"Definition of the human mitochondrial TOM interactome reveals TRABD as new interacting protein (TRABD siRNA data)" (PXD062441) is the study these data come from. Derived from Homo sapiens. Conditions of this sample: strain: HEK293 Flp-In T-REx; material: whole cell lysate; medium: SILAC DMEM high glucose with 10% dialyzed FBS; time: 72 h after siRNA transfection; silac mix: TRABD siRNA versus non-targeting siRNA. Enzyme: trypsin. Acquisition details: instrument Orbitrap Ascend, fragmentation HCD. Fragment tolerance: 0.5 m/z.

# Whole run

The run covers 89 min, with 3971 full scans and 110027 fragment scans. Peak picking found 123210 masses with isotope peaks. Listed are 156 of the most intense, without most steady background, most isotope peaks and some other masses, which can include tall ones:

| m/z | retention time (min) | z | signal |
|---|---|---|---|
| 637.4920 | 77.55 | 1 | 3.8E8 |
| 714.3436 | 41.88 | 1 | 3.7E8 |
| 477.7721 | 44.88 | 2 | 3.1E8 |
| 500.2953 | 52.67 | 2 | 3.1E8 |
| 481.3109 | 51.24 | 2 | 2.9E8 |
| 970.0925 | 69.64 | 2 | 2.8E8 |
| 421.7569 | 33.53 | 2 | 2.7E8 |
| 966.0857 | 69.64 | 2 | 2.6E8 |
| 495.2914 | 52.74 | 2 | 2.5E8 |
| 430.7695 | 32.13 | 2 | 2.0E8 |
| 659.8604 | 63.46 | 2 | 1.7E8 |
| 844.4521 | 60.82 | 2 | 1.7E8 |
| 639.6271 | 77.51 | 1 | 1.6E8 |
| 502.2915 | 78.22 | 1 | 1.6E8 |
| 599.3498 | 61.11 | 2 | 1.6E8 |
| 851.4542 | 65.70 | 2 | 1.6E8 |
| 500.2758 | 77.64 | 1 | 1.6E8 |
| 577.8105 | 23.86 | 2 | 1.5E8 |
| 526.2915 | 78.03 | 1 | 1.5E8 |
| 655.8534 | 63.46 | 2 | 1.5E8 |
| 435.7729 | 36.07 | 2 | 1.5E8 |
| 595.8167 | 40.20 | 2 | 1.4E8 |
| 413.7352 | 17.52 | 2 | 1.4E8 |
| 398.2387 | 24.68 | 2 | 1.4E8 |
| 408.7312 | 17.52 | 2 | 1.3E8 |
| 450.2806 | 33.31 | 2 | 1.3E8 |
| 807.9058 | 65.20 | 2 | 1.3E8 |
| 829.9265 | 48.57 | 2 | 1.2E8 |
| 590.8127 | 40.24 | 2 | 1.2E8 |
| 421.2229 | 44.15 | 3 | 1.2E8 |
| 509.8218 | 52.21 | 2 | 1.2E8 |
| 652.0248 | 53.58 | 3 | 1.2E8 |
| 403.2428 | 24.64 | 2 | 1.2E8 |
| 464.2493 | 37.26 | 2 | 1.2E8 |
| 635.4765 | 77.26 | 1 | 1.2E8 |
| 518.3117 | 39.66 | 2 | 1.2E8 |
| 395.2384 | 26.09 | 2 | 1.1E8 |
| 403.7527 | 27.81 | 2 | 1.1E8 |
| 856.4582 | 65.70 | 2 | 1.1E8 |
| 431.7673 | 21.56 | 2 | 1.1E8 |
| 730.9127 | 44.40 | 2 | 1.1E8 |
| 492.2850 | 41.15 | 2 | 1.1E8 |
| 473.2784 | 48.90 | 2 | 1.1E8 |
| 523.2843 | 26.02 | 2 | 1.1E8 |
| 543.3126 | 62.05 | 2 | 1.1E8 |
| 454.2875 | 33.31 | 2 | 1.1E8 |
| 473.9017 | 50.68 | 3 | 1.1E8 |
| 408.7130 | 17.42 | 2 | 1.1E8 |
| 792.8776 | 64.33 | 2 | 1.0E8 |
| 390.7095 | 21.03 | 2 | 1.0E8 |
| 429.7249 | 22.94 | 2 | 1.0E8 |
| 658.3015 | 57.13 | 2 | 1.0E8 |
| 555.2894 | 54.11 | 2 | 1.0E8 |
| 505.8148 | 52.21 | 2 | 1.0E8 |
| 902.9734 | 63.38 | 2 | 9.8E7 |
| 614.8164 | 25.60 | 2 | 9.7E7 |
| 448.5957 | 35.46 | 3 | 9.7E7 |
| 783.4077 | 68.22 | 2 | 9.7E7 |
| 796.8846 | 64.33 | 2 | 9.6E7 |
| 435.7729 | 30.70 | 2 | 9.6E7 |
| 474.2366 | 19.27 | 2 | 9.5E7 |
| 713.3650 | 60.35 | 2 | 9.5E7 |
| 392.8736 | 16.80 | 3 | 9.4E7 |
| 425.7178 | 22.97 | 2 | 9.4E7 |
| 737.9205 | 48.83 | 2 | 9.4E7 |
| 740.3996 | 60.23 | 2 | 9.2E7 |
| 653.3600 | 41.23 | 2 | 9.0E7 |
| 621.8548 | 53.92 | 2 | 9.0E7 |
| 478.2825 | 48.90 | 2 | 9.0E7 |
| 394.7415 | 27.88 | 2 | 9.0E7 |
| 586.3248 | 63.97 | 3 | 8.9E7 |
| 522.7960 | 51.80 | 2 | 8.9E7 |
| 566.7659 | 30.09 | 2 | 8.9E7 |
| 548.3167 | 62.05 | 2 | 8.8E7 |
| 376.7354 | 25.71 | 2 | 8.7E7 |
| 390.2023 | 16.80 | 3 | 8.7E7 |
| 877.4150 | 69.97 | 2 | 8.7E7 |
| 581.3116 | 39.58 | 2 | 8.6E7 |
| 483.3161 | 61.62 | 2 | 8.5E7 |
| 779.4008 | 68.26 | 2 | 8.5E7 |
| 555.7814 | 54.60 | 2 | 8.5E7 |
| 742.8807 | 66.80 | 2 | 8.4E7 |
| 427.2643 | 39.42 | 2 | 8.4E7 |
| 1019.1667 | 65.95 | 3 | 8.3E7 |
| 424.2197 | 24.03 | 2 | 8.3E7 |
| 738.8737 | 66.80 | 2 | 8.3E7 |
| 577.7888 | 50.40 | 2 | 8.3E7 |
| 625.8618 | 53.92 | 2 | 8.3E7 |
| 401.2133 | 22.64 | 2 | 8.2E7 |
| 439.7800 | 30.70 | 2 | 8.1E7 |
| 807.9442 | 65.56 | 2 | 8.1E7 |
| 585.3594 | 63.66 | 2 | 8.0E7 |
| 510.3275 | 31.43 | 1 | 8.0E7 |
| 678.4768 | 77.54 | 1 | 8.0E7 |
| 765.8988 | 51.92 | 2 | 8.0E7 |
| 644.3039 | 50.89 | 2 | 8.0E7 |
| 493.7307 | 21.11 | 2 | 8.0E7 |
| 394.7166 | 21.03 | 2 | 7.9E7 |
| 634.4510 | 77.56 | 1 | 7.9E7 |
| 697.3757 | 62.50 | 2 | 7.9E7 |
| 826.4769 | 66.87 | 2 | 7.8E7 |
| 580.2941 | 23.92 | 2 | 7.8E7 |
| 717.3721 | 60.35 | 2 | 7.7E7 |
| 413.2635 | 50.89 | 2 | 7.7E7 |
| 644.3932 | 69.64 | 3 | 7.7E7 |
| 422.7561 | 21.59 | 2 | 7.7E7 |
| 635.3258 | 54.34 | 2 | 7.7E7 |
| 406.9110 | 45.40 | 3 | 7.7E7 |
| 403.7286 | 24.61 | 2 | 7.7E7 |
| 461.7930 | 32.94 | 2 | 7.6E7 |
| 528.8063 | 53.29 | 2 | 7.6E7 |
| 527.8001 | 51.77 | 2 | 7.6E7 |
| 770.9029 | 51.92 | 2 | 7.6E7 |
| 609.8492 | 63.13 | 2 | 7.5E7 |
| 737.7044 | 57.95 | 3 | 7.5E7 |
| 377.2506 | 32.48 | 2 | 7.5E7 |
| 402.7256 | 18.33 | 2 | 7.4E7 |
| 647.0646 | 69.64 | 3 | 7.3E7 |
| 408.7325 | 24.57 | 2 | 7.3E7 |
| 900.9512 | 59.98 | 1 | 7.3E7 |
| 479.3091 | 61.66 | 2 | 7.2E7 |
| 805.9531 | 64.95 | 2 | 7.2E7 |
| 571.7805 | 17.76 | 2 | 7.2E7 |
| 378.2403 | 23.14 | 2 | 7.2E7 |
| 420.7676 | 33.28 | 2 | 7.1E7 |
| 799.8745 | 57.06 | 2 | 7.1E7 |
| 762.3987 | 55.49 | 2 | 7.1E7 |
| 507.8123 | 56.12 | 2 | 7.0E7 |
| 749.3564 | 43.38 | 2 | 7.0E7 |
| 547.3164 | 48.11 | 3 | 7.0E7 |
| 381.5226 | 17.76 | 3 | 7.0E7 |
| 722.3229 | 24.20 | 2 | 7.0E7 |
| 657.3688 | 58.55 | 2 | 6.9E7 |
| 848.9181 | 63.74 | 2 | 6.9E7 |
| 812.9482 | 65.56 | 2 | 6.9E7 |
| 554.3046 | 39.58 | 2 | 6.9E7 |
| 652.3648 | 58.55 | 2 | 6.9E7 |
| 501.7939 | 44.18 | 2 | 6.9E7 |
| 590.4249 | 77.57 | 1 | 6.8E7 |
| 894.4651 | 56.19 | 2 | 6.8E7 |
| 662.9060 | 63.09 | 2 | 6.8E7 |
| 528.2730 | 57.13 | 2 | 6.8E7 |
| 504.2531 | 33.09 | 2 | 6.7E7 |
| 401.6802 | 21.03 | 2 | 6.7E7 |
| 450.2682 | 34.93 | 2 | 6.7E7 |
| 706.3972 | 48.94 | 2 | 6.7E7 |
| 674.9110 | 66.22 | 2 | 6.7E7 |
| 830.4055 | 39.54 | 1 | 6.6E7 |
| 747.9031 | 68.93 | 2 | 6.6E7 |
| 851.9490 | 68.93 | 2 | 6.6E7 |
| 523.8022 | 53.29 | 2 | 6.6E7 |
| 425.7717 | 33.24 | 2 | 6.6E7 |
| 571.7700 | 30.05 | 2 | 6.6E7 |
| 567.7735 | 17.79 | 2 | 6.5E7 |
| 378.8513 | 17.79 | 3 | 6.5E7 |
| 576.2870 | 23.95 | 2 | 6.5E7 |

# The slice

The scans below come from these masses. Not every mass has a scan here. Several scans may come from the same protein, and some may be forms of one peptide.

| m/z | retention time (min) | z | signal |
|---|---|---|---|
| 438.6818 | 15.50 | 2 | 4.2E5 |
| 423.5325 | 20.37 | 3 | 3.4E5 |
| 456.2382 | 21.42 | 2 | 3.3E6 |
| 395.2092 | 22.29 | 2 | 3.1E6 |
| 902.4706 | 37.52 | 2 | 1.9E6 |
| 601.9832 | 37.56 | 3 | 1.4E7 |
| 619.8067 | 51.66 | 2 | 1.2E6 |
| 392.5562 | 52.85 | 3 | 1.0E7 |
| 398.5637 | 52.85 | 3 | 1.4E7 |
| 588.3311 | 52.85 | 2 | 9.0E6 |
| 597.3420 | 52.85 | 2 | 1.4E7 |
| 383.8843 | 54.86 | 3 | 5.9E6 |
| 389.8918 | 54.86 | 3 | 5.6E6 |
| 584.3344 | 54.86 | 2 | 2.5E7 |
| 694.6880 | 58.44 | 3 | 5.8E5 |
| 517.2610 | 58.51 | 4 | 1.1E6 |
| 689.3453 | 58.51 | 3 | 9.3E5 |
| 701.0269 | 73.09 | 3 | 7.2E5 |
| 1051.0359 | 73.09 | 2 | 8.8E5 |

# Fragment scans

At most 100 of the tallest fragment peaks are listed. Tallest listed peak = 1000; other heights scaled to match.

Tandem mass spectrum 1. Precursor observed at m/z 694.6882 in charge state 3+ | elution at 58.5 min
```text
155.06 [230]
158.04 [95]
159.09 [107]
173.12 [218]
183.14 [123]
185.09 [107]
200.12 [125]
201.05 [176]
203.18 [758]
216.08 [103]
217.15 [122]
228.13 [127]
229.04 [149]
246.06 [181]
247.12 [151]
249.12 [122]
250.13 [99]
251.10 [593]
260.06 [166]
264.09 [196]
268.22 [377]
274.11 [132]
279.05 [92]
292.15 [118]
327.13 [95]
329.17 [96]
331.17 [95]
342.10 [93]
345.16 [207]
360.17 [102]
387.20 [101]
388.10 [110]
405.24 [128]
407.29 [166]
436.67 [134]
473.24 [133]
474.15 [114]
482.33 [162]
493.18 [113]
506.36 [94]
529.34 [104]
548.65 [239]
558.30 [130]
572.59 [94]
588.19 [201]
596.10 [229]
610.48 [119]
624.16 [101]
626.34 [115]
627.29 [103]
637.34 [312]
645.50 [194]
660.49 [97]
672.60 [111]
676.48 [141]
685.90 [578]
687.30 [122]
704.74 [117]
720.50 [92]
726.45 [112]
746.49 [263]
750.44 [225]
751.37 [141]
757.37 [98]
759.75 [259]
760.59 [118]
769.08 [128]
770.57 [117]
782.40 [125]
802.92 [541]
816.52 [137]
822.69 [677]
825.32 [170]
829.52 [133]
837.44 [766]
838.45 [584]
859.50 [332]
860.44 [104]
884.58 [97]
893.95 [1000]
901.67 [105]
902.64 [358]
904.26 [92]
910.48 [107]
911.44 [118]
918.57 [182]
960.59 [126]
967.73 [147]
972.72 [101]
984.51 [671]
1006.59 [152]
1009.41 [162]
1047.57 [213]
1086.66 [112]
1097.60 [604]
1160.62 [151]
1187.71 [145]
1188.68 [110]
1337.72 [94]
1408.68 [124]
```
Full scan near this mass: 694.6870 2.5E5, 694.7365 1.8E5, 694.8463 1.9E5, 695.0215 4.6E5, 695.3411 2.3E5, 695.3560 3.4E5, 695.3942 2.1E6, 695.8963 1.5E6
Leading candidate: FMQASEDLLK[Label:13C(6)15N(2)]EHYVDLK[Label:13C(6)15N(2)]
Probability: 99%
Protein: Isoform 3 of Nucleoside diphosphate kinase B (NME2, P22392-2) (or a close relative)
Assigned peaks: {"155.06": "y(1)", "251.10": "a(2)", "268.22": "y(2)", "279.05": "b(2)", "407.29": "b(3)", "482.33": "y(4)", "637.34": "y(10)++", "645.50": "y(5)", "685.90": "y(11)-H2O++", "759.75": "y(12)++", "782.40": "y(6)", "802.92": "y(13)++", "902.64": "y(15)++", "911.44": "y(7)", "1047.57": "y(8)", "1160.62": "y(9)"}

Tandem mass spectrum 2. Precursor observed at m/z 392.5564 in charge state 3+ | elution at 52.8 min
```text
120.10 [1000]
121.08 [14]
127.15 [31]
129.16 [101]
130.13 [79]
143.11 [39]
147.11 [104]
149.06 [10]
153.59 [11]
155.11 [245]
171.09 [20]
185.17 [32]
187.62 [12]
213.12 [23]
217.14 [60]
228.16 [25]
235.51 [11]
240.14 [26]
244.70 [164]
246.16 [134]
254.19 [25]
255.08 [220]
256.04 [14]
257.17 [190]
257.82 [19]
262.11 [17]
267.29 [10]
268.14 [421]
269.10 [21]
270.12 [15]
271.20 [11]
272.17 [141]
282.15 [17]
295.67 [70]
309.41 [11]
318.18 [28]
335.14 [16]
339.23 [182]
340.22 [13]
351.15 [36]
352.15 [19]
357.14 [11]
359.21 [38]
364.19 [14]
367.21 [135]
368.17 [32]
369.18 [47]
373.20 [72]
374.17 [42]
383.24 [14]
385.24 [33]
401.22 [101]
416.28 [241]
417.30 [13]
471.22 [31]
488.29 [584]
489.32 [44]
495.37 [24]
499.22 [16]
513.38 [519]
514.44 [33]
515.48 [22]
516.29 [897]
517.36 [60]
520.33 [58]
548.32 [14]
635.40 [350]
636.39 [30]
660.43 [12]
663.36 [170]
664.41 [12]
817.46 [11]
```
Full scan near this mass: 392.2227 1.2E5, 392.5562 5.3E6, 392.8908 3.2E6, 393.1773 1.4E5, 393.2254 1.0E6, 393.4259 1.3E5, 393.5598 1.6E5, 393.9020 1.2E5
Leading candidate: DRPFFPGLVK
Probability: 99%
Protein: Isoform 3 of Nucleoside diphosphate kinase B (NME2, P22392-2) (or a close relative)
Assigned peaks: {"120.10": "F immonium", "129.16": "y(1)-H2O", "147.11": "y(1)", "185.17": "b(3)++", "228.16": "y(2)-H2O", "246.16": "y(2)", "254.19": "b(2)-H2O", "255.08": "b(2)-NH3", "257.17": "y(5)++", "272.17": "b(2)", "351.15": "b(3)-H2O", "359.21": "y(3)", "369.18": "b(3)", "416.28": "y(4)", "417.30": "y(4) isotope", "488.29": "a(4)", "513.38": "y(5)", "514.44": "y(5) isotope", "516.29": "b(4)", "517.36": "b(4) isotope", "663.36": "b(5)", "664.41": "b(5) isotope", "817.46": "b(7)"}

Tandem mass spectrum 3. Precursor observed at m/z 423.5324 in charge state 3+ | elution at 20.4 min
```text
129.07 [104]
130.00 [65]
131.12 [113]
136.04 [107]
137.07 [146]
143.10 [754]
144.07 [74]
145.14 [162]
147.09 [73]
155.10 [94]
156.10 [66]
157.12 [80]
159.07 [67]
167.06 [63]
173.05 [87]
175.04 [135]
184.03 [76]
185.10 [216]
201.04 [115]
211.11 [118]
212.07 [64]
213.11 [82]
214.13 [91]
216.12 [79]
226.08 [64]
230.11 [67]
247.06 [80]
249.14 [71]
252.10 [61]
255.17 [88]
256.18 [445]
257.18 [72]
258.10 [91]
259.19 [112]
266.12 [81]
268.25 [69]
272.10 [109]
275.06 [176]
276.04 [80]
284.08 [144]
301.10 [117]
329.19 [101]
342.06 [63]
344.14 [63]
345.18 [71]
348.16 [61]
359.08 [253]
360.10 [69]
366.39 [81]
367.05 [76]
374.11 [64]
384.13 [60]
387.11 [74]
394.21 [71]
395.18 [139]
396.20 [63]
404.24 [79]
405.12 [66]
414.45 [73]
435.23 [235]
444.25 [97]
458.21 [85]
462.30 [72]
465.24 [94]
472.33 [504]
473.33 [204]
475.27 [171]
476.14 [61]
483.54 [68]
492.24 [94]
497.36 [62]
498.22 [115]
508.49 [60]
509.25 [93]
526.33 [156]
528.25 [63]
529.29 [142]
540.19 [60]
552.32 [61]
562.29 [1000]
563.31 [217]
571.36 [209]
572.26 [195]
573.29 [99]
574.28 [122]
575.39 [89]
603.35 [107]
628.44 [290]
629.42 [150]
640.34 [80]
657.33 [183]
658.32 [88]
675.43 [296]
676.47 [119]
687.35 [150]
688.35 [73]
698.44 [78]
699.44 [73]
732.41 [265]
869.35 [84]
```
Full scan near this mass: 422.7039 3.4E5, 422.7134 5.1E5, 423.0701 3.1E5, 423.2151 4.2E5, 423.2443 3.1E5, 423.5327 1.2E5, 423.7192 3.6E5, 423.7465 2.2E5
Leading candidate: TALNHC[Carbamidomethyl]NLC[Carbamidomethyl]R[Label:13C(6)15N(4)]
Probability: 90%
Protein: Dynamin-like GTPase OPA1, mitochondrial (OPA1, O60313)
Assigned peaks: {"145.14": "a(2)", "155.10": "b(2)-H2O", "173.05": "b(2)", "185.10": "y(1)", "258.10": "a(3)", "345.18": "y(2)", "435.23": "y(6)++", "458.21": "y(3)", "492.24": "y(7)++", "732.41": "y(5)", "869.35": "y(6)"}

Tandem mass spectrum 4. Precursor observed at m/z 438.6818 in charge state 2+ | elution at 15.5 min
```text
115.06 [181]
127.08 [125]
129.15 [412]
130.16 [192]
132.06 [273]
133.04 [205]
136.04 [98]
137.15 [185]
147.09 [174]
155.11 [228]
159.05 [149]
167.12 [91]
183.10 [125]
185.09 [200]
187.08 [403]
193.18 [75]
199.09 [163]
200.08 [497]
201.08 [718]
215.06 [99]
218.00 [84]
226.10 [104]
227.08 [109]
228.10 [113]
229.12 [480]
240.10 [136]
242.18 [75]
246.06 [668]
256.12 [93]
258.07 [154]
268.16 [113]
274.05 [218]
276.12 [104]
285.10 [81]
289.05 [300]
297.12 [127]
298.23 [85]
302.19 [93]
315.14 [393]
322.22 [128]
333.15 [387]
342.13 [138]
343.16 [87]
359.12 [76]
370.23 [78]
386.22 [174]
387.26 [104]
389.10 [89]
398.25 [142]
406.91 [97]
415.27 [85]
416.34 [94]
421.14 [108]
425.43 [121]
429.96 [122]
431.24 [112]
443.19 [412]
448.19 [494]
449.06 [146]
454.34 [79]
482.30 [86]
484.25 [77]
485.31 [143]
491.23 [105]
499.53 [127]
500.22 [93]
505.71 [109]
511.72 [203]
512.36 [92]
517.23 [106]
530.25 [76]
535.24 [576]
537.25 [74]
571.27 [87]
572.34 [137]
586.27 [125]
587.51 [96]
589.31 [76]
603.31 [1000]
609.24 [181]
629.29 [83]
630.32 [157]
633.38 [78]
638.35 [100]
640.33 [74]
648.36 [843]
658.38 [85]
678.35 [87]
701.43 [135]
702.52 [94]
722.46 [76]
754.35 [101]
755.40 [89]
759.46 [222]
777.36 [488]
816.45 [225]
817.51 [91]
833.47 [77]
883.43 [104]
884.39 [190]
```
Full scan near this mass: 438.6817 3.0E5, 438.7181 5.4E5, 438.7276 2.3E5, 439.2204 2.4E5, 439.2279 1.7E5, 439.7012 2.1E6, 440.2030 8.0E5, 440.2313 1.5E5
Leading candidate: SWC[Carbamidomethyl]GAC[Carbamidomethyl]K[Label:13C(6)15N(2)]
Probability: 98%
Protein: Thioredoxin domain-containing protein 12 (TXNDC12, O95881)
Assigned peaks: {"155.11": "y(1)", "159.05": "W immonium", "246.06": "a(2)", "256.12": "b(2)-H2O", "274.05": "b(2)", "297.12": "y(2)-H2O", "315.14": "y(2)", "386.22": "y(3)", "429.96": "precursor-H2O++", "443.19": "y(4)", "491.23": "b(4)", "603.31": "y(5)"}

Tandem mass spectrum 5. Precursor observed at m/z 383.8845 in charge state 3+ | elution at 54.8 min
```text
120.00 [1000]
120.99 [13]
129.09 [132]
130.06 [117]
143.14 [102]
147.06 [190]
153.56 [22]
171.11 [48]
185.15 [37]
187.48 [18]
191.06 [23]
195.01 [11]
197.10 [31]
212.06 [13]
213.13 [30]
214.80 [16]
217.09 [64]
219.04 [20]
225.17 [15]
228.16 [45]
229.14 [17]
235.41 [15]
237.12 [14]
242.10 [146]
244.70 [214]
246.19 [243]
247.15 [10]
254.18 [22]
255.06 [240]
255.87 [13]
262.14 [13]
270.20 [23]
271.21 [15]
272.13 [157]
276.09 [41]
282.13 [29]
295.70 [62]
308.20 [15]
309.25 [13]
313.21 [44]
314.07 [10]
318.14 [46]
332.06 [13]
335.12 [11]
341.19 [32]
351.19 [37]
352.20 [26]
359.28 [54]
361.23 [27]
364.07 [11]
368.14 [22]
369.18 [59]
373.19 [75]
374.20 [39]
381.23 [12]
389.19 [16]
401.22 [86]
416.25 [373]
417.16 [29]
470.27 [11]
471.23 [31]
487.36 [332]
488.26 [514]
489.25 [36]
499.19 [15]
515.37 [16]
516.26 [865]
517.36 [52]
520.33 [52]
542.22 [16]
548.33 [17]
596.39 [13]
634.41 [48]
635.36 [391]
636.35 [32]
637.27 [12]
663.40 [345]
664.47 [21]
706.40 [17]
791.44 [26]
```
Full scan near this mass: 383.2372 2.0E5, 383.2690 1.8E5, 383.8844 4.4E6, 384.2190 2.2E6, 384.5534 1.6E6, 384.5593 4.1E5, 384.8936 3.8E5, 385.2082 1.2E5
Leading candidate: DRPFFAGLVK
Probability: 99%
Protein: Isoform 3 of Nucleoside diphosphate kinase B (NME2, P22392-2) (or a close relative)
Assigned peaks: {"120.00": "F immonium", "129.09": "y(1)-H2O", "147.06": "y(1)", "185.15": "b(3)++", "228.16": "y(2)-H2O", "246.19": "y(2)", "254.18": "b(2)-H2O", "255.06": "b(2)-NH3", "272.13": "b(2)", "351.19": "b(3)-H2O", "359.28": "y(3)", "369.18": "b(3)", "416.25": "y(4)", "417.16": "y(4) isotope", "487.36": "y(5)", "488.26": "a(4)", "516.26": "b(4)", "517.36": "b(4) isotope", "634.41": "y(6)", "663.40": "b(5)", "664.47": "b(5) isotope", "791.44": "b(7)"}

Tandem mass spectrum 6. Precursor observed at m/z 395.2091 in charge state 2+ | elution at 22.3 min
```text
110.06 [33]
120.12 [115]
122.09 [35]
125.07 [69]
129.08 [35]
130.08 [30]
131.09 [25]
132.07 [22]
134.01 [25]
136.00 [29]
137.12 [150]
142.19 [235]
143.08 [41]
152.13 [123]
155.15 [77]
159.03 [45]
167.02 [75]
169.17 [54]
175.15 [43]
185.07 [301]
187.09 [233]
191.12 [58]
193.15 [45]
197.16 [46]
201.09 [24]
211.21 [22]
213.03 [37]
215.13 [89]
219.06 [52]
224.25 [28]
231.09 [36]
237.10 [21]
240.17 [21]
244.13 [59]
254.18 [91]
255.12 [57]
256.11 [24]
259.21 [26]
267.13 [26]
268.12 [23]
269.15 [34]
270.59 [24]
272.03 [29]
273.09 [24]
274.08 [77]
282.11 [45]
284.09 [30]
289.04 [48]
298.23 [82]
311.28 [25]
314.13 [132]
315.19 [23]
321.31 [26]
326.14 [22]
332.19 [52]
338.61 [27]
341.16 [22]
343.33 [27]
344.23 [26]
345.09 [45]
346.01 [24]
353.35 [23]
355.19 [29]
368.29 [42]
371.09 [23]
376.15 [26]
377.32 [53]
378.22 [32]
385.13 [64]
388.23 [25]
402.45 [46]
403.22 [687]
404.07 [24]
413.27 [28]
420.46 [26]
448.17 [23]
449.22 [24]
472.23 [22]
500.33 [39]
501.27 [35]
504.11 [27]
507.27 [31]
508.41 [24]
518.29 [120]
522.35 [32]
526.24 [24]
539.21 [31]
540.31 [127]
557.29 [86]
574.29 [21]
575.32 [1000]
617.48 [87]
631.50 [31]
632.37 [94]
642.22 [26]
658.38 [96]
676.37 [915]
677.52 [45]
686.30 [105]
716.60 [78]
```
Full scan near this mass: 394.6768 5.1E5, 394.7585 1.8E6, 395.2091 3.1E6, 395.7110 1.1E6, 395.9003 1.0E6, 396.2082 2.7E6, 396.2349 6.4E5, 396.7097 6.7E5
Leading candidate: LTGDAFR[Label:13C(6)15N(4)]
Probability: 99%
Protein: Thioredoxin domain-containing protein 12 (TXNDC12, O95881)
Assigned peaks: {"120.12": "F immonium", "185.07": "y(1)", "187.09": "a(2)", "197.16": "b(2)-H2O", "215.13": "b(2)", "244.13": "a(3)", "254.18": "b(3)-H2O", "314.13": "y(2)-H2O", "332.19": "y(2)", "403.22": "y(3)", "404.07": "y(3) isotope", "518.29": "y(4)", "557.29": "y(5)-H2O", "575.32": "y(5)", "658.38": "y(6)-H2O", "676.37": "y(6)", "677.52": "y(6) isotope"}

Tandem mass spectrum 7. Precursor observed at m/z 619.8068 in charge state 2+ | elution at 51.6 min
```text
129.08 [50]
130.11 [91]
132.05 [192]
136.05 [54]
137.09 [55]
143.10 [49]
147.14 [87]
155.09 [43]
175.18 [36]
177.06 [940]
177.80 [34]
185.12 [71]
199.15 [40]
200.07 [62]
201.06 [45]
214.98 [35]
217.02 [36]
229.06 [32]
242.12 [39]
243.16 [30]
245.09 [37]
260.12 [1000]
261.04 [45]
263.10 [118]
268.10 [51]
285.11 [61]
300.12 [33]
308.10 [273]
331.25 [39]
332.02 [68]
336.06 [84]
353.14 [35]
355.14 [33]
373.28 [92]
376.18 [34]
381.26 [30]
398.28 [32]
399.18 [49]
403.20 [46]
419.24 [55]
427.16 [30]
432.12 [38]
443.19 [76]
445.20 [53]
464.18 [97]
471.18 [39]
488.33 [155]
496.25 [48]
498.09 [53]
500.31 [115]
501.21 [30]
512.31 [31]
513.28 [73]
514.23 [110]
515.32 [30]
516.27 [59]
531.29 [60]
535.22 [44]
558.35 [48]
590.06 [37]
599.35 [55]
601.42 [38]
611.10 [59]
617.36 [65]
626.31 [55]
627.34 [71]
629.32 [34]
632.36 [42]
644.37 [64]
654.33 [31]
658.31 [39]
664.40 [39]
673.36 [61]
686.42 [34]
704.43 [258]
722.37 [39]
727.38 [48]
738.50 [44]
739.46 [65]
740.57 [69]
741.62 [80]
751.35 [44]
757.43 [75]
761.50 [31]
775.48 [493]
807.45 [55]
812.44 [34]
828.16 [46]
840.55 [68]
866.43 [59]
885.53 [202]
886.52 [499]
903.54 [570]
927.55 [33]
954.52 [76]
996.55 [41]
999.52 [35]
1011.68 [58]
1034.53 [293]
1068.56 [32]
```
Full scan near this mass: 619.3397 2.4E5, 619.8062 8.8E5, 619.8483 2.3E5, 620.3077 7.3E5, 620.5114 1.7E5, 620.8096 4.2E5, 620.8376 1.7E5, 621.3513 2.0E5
Leading candidate: [Carbamidomethyl]-FMQASEDLLK
Probability: 90%
Protein: Isoform 3 of Nucleoside diphosphate kinase B (NME2, P22392-2) (or a close relative)
Assigned peaks: {"129.08": "y(1)-H2O", "130.11": "y(1)-NH3", "147.14": "y(1)", "177.06": "a(1)", "260.12": "y(2)", "308.10": "a(2)", "336.06": "b(2)", "373.28": "y(3)", "464.18": "b(3)", "488.33": "y(4)", "535.22": "b(4)", "599.35": "y(5)-H2O", "617.36": "y(5)", "686.42": "y(6)-H2O", "704.43": "y(6)", "751.35": "b(6)", "757.43": "y(7)-H2O", "775.48": "y(7)", "866.43": "b(7)", "885.53": "y(8)-H2O", "886.52": "y(8)-NH3", "903.54": "y(8)", "1034.53": "y(9)"}

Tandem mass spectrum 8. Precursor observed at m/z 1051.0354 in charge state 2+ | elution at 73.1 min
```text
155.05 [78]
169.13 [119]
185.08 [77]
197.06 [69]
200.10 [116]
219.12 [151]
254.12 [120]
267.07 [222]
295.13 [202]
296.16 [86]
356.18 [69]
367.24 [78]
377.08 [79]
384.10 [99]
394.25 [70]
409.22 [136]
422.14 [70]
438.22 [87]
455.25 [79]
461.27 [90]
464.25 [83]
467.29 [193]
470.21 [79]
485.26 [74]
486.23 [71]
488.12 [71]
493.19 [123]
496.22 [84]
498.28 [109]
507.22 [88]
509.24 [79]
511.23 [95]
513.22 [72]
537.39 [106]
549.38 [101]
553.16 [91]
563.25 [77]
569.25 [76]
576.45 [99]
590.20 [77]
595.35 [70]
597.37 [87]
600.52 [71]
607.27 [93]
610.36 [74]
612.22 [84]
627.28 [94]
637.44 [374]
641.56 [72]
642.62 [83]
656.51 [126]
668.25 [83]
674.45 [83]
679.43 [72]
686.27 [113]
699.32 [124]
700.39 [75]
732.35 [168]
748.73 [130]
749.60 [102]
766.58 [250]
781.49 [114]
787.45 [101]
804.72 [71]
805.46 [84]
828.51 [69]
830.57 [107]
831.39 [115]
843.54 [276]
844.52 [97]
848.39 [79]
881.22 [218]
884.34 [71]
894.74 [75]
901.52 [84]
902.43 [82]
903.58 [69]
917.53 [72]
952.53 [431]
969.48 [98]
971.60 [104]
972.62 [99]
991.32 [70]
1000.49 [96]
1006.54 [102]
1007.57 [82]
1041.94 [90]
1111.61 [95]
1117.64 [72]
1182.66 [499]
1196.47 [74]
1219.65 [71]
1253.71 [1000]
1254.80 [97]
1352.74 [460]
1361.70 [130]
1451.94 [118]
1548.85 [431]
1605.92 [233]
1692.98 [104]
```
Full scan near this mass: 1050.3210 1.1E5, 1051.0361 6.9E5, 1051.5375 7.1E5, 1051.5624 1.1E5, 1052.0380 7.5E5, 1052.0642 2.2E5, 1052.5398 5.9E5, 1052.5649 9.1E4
Leading candidate: YMNSGPVVAMVWEGLNVVK[Label:13C(6)15N(2)]
Probability: 99%
Protein: Isoform 3 of Nucleoside diphosphate kinase B (NME2, P22392-2) (or a close relative)
Assigned peaks: {"155.05": "y(1)", "254.12": "y(2)", "267.07": "a(2)", "295.13": "b(2)", "409.22": "b(3)", "467.29": "y(4)", "496.22": "b(4)", "553.16": "b(5)", "627.28": "y(11)++", "637.44": "y(6)", "732.35": "b(7)-NH3", "766.58": "y(7)", "831.39": "b(8)-NH3", "848.39": "b(8)", "901.52": "b(9)-H2O", "952.53": "y(8)", "969.48": "y(18)++", "1041.94": "precursor-H2O++", "1182.66": "y(10)", "1253.71": "y(11)", "1254.80": "y(11) isotope", "1352.74": "y(12)", "1451.94": "y(13)", "1548.85": "y(14)", "1605.92": "y(15)", "1692.98": "y(16)"}

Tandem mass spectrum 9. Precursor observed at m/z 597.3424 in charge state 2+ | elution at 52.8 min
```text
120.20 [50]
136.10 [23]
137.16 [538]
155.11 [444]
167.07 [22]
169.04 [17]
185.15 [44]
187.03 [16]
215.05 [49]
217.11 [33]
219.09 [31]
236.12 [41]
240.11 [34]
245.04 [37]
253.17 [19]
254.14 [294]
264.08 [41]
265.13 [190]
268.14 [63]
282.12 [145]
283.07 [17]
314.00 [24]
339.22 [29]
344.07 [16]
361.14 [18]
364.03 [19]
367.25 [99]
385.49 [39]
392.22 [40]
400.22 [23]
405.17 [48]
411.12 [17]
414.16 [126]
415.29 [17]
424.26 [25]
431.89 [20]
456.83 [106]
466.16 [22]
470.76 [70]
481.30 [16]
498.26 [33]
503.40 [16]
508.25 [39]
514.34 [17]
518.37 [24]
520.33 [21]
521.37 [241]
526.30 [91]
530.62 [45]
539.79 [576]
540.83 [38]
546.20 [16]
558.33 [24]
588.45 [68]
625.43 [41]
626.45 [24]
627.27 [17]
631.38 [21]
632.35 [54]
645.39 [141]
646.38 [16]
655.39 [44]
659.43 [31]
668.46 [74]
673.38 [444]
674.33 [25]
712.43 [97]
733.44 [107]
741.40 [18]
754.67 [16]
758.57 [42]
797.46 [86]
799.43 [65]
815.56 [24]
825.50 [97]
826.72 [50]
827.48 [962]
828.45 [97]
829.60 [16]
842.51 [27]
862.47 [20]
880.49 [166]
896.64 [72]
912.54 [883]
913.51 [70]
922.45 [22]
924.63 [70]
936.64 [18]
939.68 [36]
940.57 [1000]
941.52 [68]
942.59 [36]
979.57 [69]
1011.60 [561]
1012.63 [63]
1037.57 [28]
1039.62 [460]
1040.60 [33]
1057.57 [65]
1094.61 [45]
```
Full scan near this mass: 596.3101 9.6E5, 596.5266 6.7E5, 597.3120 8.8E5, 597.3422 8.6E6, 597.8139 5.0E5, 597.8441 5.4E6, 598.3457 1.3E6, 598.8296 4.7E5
Leading candidate: DR[Label:13C(6)15N(4)]PFFPGLVK[Label:13C(6)15N(2)]
Probability: 99%
Protein: Isoform 3 of Nucleoside diphosphate kinase B (NME2, P22392-2) (or a close relative)
Assigned peaks: {"120.20": "F immonium", "137.16": "y(1)-H2O", "155.11": "y(1)", "254.14": "a(2) or y(2)", "264.08": "b(2)-H2O", "265.13": "b(2)-NH3", "282.12": "b(2)", "367.25": "y(3)", "414.16": "b(7)++", "424.26": "y(4)", "456.83": "y(8)++", "498.26": "a(4)", "508.25": "b(4)-H2O", "521.37": "y(5)", "526.30": "b(4)", "539.79": "y(9)++", "645.39": "a(5)", "655.39": "b(5)-H2O", "668.46": "y(6)", "673.38": "b(5)", "674.33": "b(5) isotope", "797.46": "y(7)-H2O", "799.43": "a(7)", "815.56": "y(7)", "827.48": "b(7)", "828.45": "b(7) isotope", "912.54": "y(8)", "913.51": "y(8) isotope", "922.45": "b(8)-H2O", "940.57": "b(8)", "941.52": "b(8) isotope", "1011.60": "a(9)", "1039.62": "b(9)", "1040.60": "b(9) isotope"}

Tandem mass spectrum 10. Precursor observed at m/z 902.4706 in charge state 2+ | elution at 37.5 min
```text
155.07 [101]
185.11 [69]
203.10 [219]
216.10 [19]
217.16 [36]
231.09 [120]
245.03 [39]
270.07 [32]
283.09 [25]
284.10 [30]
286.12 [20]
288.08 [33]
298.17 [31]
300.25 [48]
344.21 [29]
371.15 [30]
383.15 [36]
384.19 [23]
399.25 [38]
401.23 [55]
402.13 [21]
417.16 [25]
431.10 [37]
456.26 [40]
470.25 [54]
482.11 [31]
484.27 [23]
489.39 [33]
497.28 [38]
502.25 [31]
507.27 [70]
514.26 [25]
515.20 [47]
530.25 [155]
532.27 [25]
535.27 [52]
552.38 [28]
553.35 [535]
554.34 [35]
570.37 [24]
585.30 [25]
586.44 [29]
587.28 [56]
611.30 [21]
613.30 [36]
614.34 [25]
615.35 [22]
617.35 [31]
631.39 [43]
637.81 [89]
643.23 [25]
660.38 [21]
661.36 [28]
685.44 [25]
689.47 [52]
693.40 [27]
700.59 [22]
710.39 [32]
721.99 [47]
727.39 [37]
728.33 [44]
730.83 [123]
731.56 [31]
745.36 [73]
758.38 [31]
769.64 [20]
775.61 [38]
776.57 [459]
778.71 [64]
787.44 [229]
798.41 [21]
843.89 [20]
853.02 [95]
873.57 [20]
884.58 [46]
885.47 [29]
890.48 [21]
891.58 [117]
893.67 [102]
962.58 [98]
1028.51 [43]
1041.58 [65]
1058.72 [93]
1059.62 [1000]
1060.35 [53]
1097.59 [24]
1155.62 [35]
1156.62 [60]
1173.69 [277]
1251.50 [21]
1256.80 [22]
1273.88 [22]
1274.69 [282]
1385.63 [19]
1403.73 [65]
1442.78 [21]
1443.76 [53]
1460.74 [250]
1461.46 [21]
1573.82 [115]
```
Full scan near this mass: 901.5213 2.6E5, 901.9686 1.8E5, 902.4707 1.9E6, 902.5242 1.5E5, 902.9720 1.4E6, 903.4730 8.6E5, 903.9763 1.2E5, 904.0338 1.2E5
Leading candidate: VMLGETNPADSK[Label:13C(6)15N(2)]PGTIR[Label:13C(6)15N(4)]
Probability: 99%
Protein: Isoform 3 of Nucleoside diphosphate kinase B (NME2, P22392-2) (or a close relative)
Assigned peaks: {"185.11": "y(1)", "203.10": "a(2)", "231.09": "b(2)", "298.17": "y(2)", "344.21": "b(3)", "383.15": "b(4)-H2O", "399.25": "y(3)", "401.23": "b(4)", "402.13": "b(4) isotope", "456.26": "y(4)", "502.25": "a(5)", "530.25": "b(5)", "535.27": "y(5)-H2O", "553.35": "y(5)", "554.34": "y(5) isotope", "587.28": "y(11)++", "613.30": "b(6)-H2O", "631.39": "b(6)", "637.81": "y(12)++", "689.47": "y(6)", "727.39": "b(7)-H2O", "728.33": "b(7)-NH3", "730.83": "y(14)++", "745.36": "b(7)", "758.38": "y(7)-H2O", "776.57": "y(7)", "787.44": "y(15)++", "853.02": "y(16)++", "873.57": "y(8)-H2O", "891.58": "y(8)", "893.67": "precursor-H2O++", "962.58": "y(9)", "1028.51": "b(10)", "1041.58": "y(10)-H2O", "1059.62": "y(10)", "1097.59": "b(11)-H2O", "1155.62": "y(11)-H2O", "1156.62": "y(11)-NH3", "1173.69": "y(11)", "1274.69": "y(12)", "1385.63": "y(13)-H2O", "1403.73": "y(13)", "1442.78": "y(14)-H2O", "1443.76": "y(14)-NH3", "1460.74": "y(14)", "1573.82": "y(15)"}

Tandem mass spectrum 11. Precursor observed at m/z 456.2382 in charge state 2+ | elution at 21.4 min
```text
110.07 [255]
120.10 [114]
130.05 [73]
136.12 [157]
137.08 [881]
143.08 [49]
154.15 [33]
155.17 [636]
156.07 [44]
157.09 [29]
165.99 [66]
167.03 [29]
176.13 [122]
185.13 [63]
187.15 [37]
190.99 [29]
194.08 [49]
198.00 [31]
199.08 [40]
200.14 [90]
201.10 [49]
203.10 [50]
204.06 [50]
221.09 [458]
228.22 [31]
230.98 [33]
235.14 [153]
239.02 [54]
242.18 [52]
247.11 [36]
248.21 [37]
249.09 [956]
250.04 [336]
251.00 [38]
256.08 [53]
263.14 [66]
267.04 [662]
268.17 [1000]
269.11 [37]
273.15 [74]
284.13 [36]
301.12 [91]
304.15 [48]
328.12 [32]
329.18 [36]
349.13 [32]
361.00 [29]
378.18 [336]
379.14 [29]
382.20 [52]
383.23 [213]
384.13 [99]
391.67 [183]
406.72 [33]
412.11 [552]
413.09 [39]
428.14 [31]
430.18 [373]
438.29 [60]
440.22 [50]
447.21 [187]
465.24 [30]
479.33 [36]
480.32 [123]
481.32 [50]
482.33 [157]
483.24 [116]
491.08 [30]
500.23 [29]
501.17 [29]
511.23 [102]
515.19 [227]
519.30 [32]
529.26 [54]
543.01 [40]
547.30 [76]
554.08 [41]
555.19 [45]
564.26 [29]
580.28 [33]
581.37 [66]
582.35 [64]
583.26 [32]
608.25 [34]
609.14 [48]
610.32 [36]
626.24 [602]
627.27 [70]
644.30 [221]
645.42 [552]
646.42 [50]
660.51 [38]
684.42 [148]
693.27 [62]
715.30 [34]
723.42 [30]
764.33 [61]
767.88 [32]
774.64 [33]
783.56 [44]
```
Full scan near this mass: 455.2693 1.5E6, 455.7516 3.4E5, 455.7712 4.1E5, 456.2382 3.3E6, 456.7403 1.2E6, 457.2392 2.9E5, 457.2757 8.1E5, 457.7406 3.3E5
Against scan 1, the neutral mass is about 1170.58 Da lighter. Recurring here: scan 1's y(1), y(2), y(4) and y(5).
Leading candidate: EHYVDLK[Label:13C(6)15N(2)]
Probability: 99%
Protein: Isoform 3 of Nucleoside diphosphate kinase B (NME2, P22392-2) (or a close relative)
Assigned peaks: {"110.07": "H immonium", "136.12": "Y immonium", "137.08": "y(1)-H2O", "155.17": "y(1)", "249.09": "b(2)-H2O", "267.04": "b(2)", "268.17": "y(2)", "383.23": "y(3)", "391.67": "y(6)++", "412.11": "b(3)-H2O", "413.09": "b(3)-H2O isotope", "430.18": "b(3)", "447.21": "precursor-H2O++", "482.33": "y(4)", "511.23": "b(4)-H2O", "529.26": "b(4)", "626.24": "b(5)-H2O", "627.27": "b(5)-H2O isotope", "644.30": "b(5)", "645.42": "y(5)", "646.42": "y(5) isotope"}

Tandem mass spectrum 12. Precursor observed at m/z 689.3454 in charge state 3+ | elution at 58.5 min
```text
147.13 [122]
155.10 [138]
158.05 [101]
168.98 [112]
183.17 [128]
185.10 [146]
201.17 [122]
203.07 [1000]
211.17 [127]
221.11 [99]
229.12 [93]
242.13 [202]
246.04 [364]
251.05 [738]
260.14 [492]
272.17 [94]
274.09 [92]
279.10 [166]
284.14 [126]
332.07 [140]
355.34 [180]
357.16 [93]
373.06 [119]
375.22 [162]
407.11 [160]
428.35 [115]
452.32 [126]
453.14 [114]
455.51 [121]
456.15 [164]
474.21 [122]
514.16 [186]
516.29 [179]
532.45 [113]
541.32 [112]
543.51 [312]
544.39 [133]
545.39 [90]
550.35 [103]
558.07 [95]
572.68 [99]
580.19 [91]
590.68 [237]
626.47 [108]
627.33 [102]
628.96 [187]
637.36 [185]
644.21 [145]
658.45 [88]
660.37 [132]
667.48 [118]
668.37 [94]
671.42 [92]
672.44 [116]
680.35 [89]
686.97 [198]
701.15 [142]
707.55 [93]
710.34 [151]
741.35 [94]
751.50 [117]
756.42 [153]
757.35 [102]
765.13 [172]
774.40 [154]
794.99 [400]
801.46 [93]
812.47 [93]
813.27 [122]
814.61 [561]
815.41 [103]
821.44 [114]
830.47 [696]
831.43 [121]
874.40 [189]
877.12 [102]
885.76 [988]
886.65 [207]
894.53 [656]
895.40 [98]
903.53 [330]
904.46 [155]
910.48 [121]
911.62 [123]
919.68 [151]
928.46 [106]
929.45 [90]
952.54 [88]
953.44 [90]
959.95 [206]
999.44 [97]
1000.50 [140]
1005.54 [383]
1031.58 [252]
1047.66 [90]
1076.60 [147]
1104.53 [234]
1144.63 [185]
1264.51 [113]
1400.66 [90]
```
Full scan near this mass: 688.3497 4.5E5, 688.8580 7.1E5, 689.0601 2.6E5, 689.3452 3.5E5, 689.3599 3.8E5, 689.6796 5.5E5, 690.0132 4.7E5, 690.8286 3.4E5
Relative to scan 1, this peptide measures about 16.03 Da lighter. The peaks in common include that scan's b(2) and b(3). Moved by the same mass, divided by the ion's charge: that scan's y(8) to 1031.58, y(9) to 1144.63, y(12)++ to 751.50, y(13)++ to 794.99, y(15)++ to 894.53.
Leading candidate: FMQASEDLLKEHYVDLK
Probability: 99%
Protein: Isoform 3 of Nucleoside diphosphate kinase B (NME2, P22392-2) (or a close relative)
Assigned peaks: {"147.13": "y(1)", "251.05": "a(2)", "260.14": "y(2)", "279.10": "b(2)", "375.22": "y(3)", "407.11": "b(3)", "474.21": "y(4)", "516.29": "y(8)++", "637.36": "y(5)", "686.97": "y(11)++", "751.50": "y(12)++", "756.42": "y(6)-H2O", "774.40": "y(6)", "794.99": "y(13)++", "830.47": "y(14)++", "894.53": "y(15)++", "903.53": "y(7)", "904.46": "y(7) isotope", "959.95": "y(16)++", "1031.58": "y(8)", "1144.63": "y(9)"}

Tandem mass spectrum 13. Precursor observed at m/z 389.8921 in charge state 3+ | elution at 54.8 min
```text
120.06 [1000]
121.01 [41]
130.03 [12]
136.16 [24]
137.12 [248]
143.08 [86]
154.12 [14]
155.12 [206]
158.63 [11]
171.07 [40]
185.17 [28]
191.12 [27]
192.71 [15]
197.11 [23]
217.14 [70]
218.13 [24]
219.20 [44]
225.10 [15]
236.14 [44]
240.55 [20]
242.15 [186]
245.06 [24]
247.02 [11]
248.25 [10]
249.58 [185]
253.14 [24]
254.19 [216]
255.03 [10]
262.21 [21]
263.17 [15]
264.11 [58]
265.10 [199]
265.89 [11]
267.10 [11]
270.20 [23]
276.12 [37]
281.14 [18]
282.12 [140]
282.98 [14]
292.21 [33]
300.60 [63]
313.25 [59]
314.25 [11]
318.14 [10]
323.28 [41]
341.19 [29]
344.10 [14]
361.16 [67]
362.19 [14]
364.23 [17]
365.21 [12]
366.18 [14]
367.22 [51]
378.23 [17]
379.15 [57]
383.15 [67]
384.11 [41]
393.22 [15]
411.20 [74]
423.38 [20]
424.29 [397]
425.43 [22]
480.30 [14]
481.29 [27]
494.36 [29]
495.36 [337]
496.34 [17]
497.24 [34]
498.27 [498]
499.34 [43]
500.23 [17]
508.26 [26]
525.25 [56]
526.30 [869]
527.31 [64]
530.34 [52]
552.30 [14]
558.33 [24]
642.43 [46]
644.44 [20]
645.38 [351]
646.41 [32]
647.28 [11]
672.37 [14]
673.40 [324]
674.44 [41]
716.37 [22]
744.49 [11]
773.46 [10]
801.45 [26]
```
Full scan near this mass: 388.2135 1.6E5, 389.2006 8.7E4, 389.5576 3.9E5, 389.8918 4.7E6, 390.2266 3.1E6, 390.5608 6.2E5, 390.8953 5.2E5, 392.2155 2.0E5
Leading candidate: DR[Label:13C(6)15N(4)]PFFAGLVK[Label:13C(6)15N(2)]
Probability: 99%
Protein: Isoform 3 of Nucleoside diphosphate kinase B (NME2, P22392-2) (or a close relative)
Assigned peaks: {"120.06": "F immonium", "137.12": "y(1)-H2O", "155.12": "y(1)", "236.14": "y(2)-H2O", "254.19": "y(2)", "265.10": "b(2)-NH3", "282.12": "b(2)", "361.16": "b(3)-H2O", "362.19": "b(3)-H2O isotope", "367.22": "y(3)", "379.15": "b(3)", "424.29": "y(4)", "425.43": "y(4) isotope", "495.36": "y(5)", "496.34": "y(5) isotope", "498.27": "b(9)-H2O++ or a(4)", "508.26": "b(4)-H2O", "526.30": "b(4)", "527.31": "b(4) isotope", "642.43": "y(6)", "673.40": "b(5)", "674.44": "b(5) isotope", "801.45": "b(7)"}

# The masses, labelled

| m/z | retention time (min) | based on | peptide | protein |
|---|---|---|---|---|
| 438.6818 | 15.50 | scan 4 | SWC[Carbamidomethyl]GAC[Carbamidomethyl]K[Label:13C(6)15N(2)] | TXNDC12 |
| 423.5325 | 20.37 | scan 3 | TALNHC[Carbamidomethyl]NLC[Carbamidomethyl]R[Label:13C(6)15N(4)] | OPA1 |
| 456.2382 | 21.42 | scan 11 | EHYVDLK[Label:13C(6)15N(2)] | NME2 (or a close relative) |
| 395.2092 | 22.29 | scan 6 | LTGDAFR[Label:13C(6)15N(4)] | TXNDC12 |
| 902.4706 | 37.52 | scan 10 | VMLGETNPADSK[Label:13C(6)15N(2)]PGTIR[Label:13C(6)15N(4)] | NME2 (or a close relative) |
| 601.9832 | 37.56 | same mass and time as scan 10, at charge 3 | VMLGETNPADSK[Label:13C(6)15N(2)]PGTIR[Label:13C(6)15N(4)] | NME2 (or a close relative) |
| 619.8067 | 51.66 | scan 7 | [Carbamidomethyl]-FMQASEDLLK | NME2 (or a close relative) |
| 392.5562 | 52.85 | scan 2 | DRPFFPGLVK | NME2 (or a close relative) |
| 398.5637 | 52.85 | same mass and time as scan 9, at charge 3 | DR[Label:13C(6)15N(4)]PFFPGLVK[Label:13C(6)15N(2)] | NME2 (or a close relative) |
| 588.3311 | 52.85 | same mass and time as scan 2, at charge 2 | DRPFFPGLVK | NME2 (or a close relative) |
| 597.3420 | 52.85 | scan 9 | DR[Label:13C(6)15N(4)]PFFPGLVK[Label:13C(6)15N(2)] | NME2 (or a close relative) |
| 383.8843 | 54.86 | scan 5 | DRPFFAGLVK | NME2 (or a close relative) |
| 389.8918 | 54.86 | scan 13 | DR[Label:13C(6)15N(4)]PFFAGLVK[Label:13C(6)15N(2)] | NME2 (or a close relative) |
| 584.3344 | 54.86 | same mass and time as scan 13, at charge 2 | DR[Label:13C(6)15N(4)]PFFAGLVK[Label:13C(6)15N(2)] | NME2 (or a close relative) |
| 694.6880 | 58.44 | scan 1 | FMQASEDLLK[Label:13C(6)15N(2)]EHYVDLK[Label:13C(6)15N(2)] | NME2 (or a close relative) |
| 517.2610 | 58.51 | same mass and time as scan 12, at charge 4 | FMQASEDLLKEHYVDLK | NME2 (or a close relative) |
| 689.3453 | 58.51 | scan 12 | FMQASEDLLKEHYVDLK | NME2 (or a close relative) |
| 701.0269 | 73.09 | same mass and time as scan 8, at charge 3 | YMNSGPVVAMVWEGLNVVK[Label:13C(6)15N(2)] | NME2 (or a close relative) |
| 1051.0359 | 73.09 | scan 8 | YMNSGPVVAMVWEGLNVVK[Label:13C(6)15N(2)] | NME2 (or a close relative) |

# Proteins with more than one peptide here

- Scans 1, 2, 5, 7, 8, 9, 10, 11, 12 and 13: 7 peptides of Isoform 3 of Nucleoside diphosphate kinase B (NME2, P22392-2). These scans cover residues 40-66, 89-105 and 172-200 of its 267 residues. Each could also come from a close relative.
- Scans 4 and 6: 2 peptides of Thioredoxin domain-containing protein 12 (TXNDC12, O95881). These scans cover residues 64-70 and 158-164 of its 172 residues.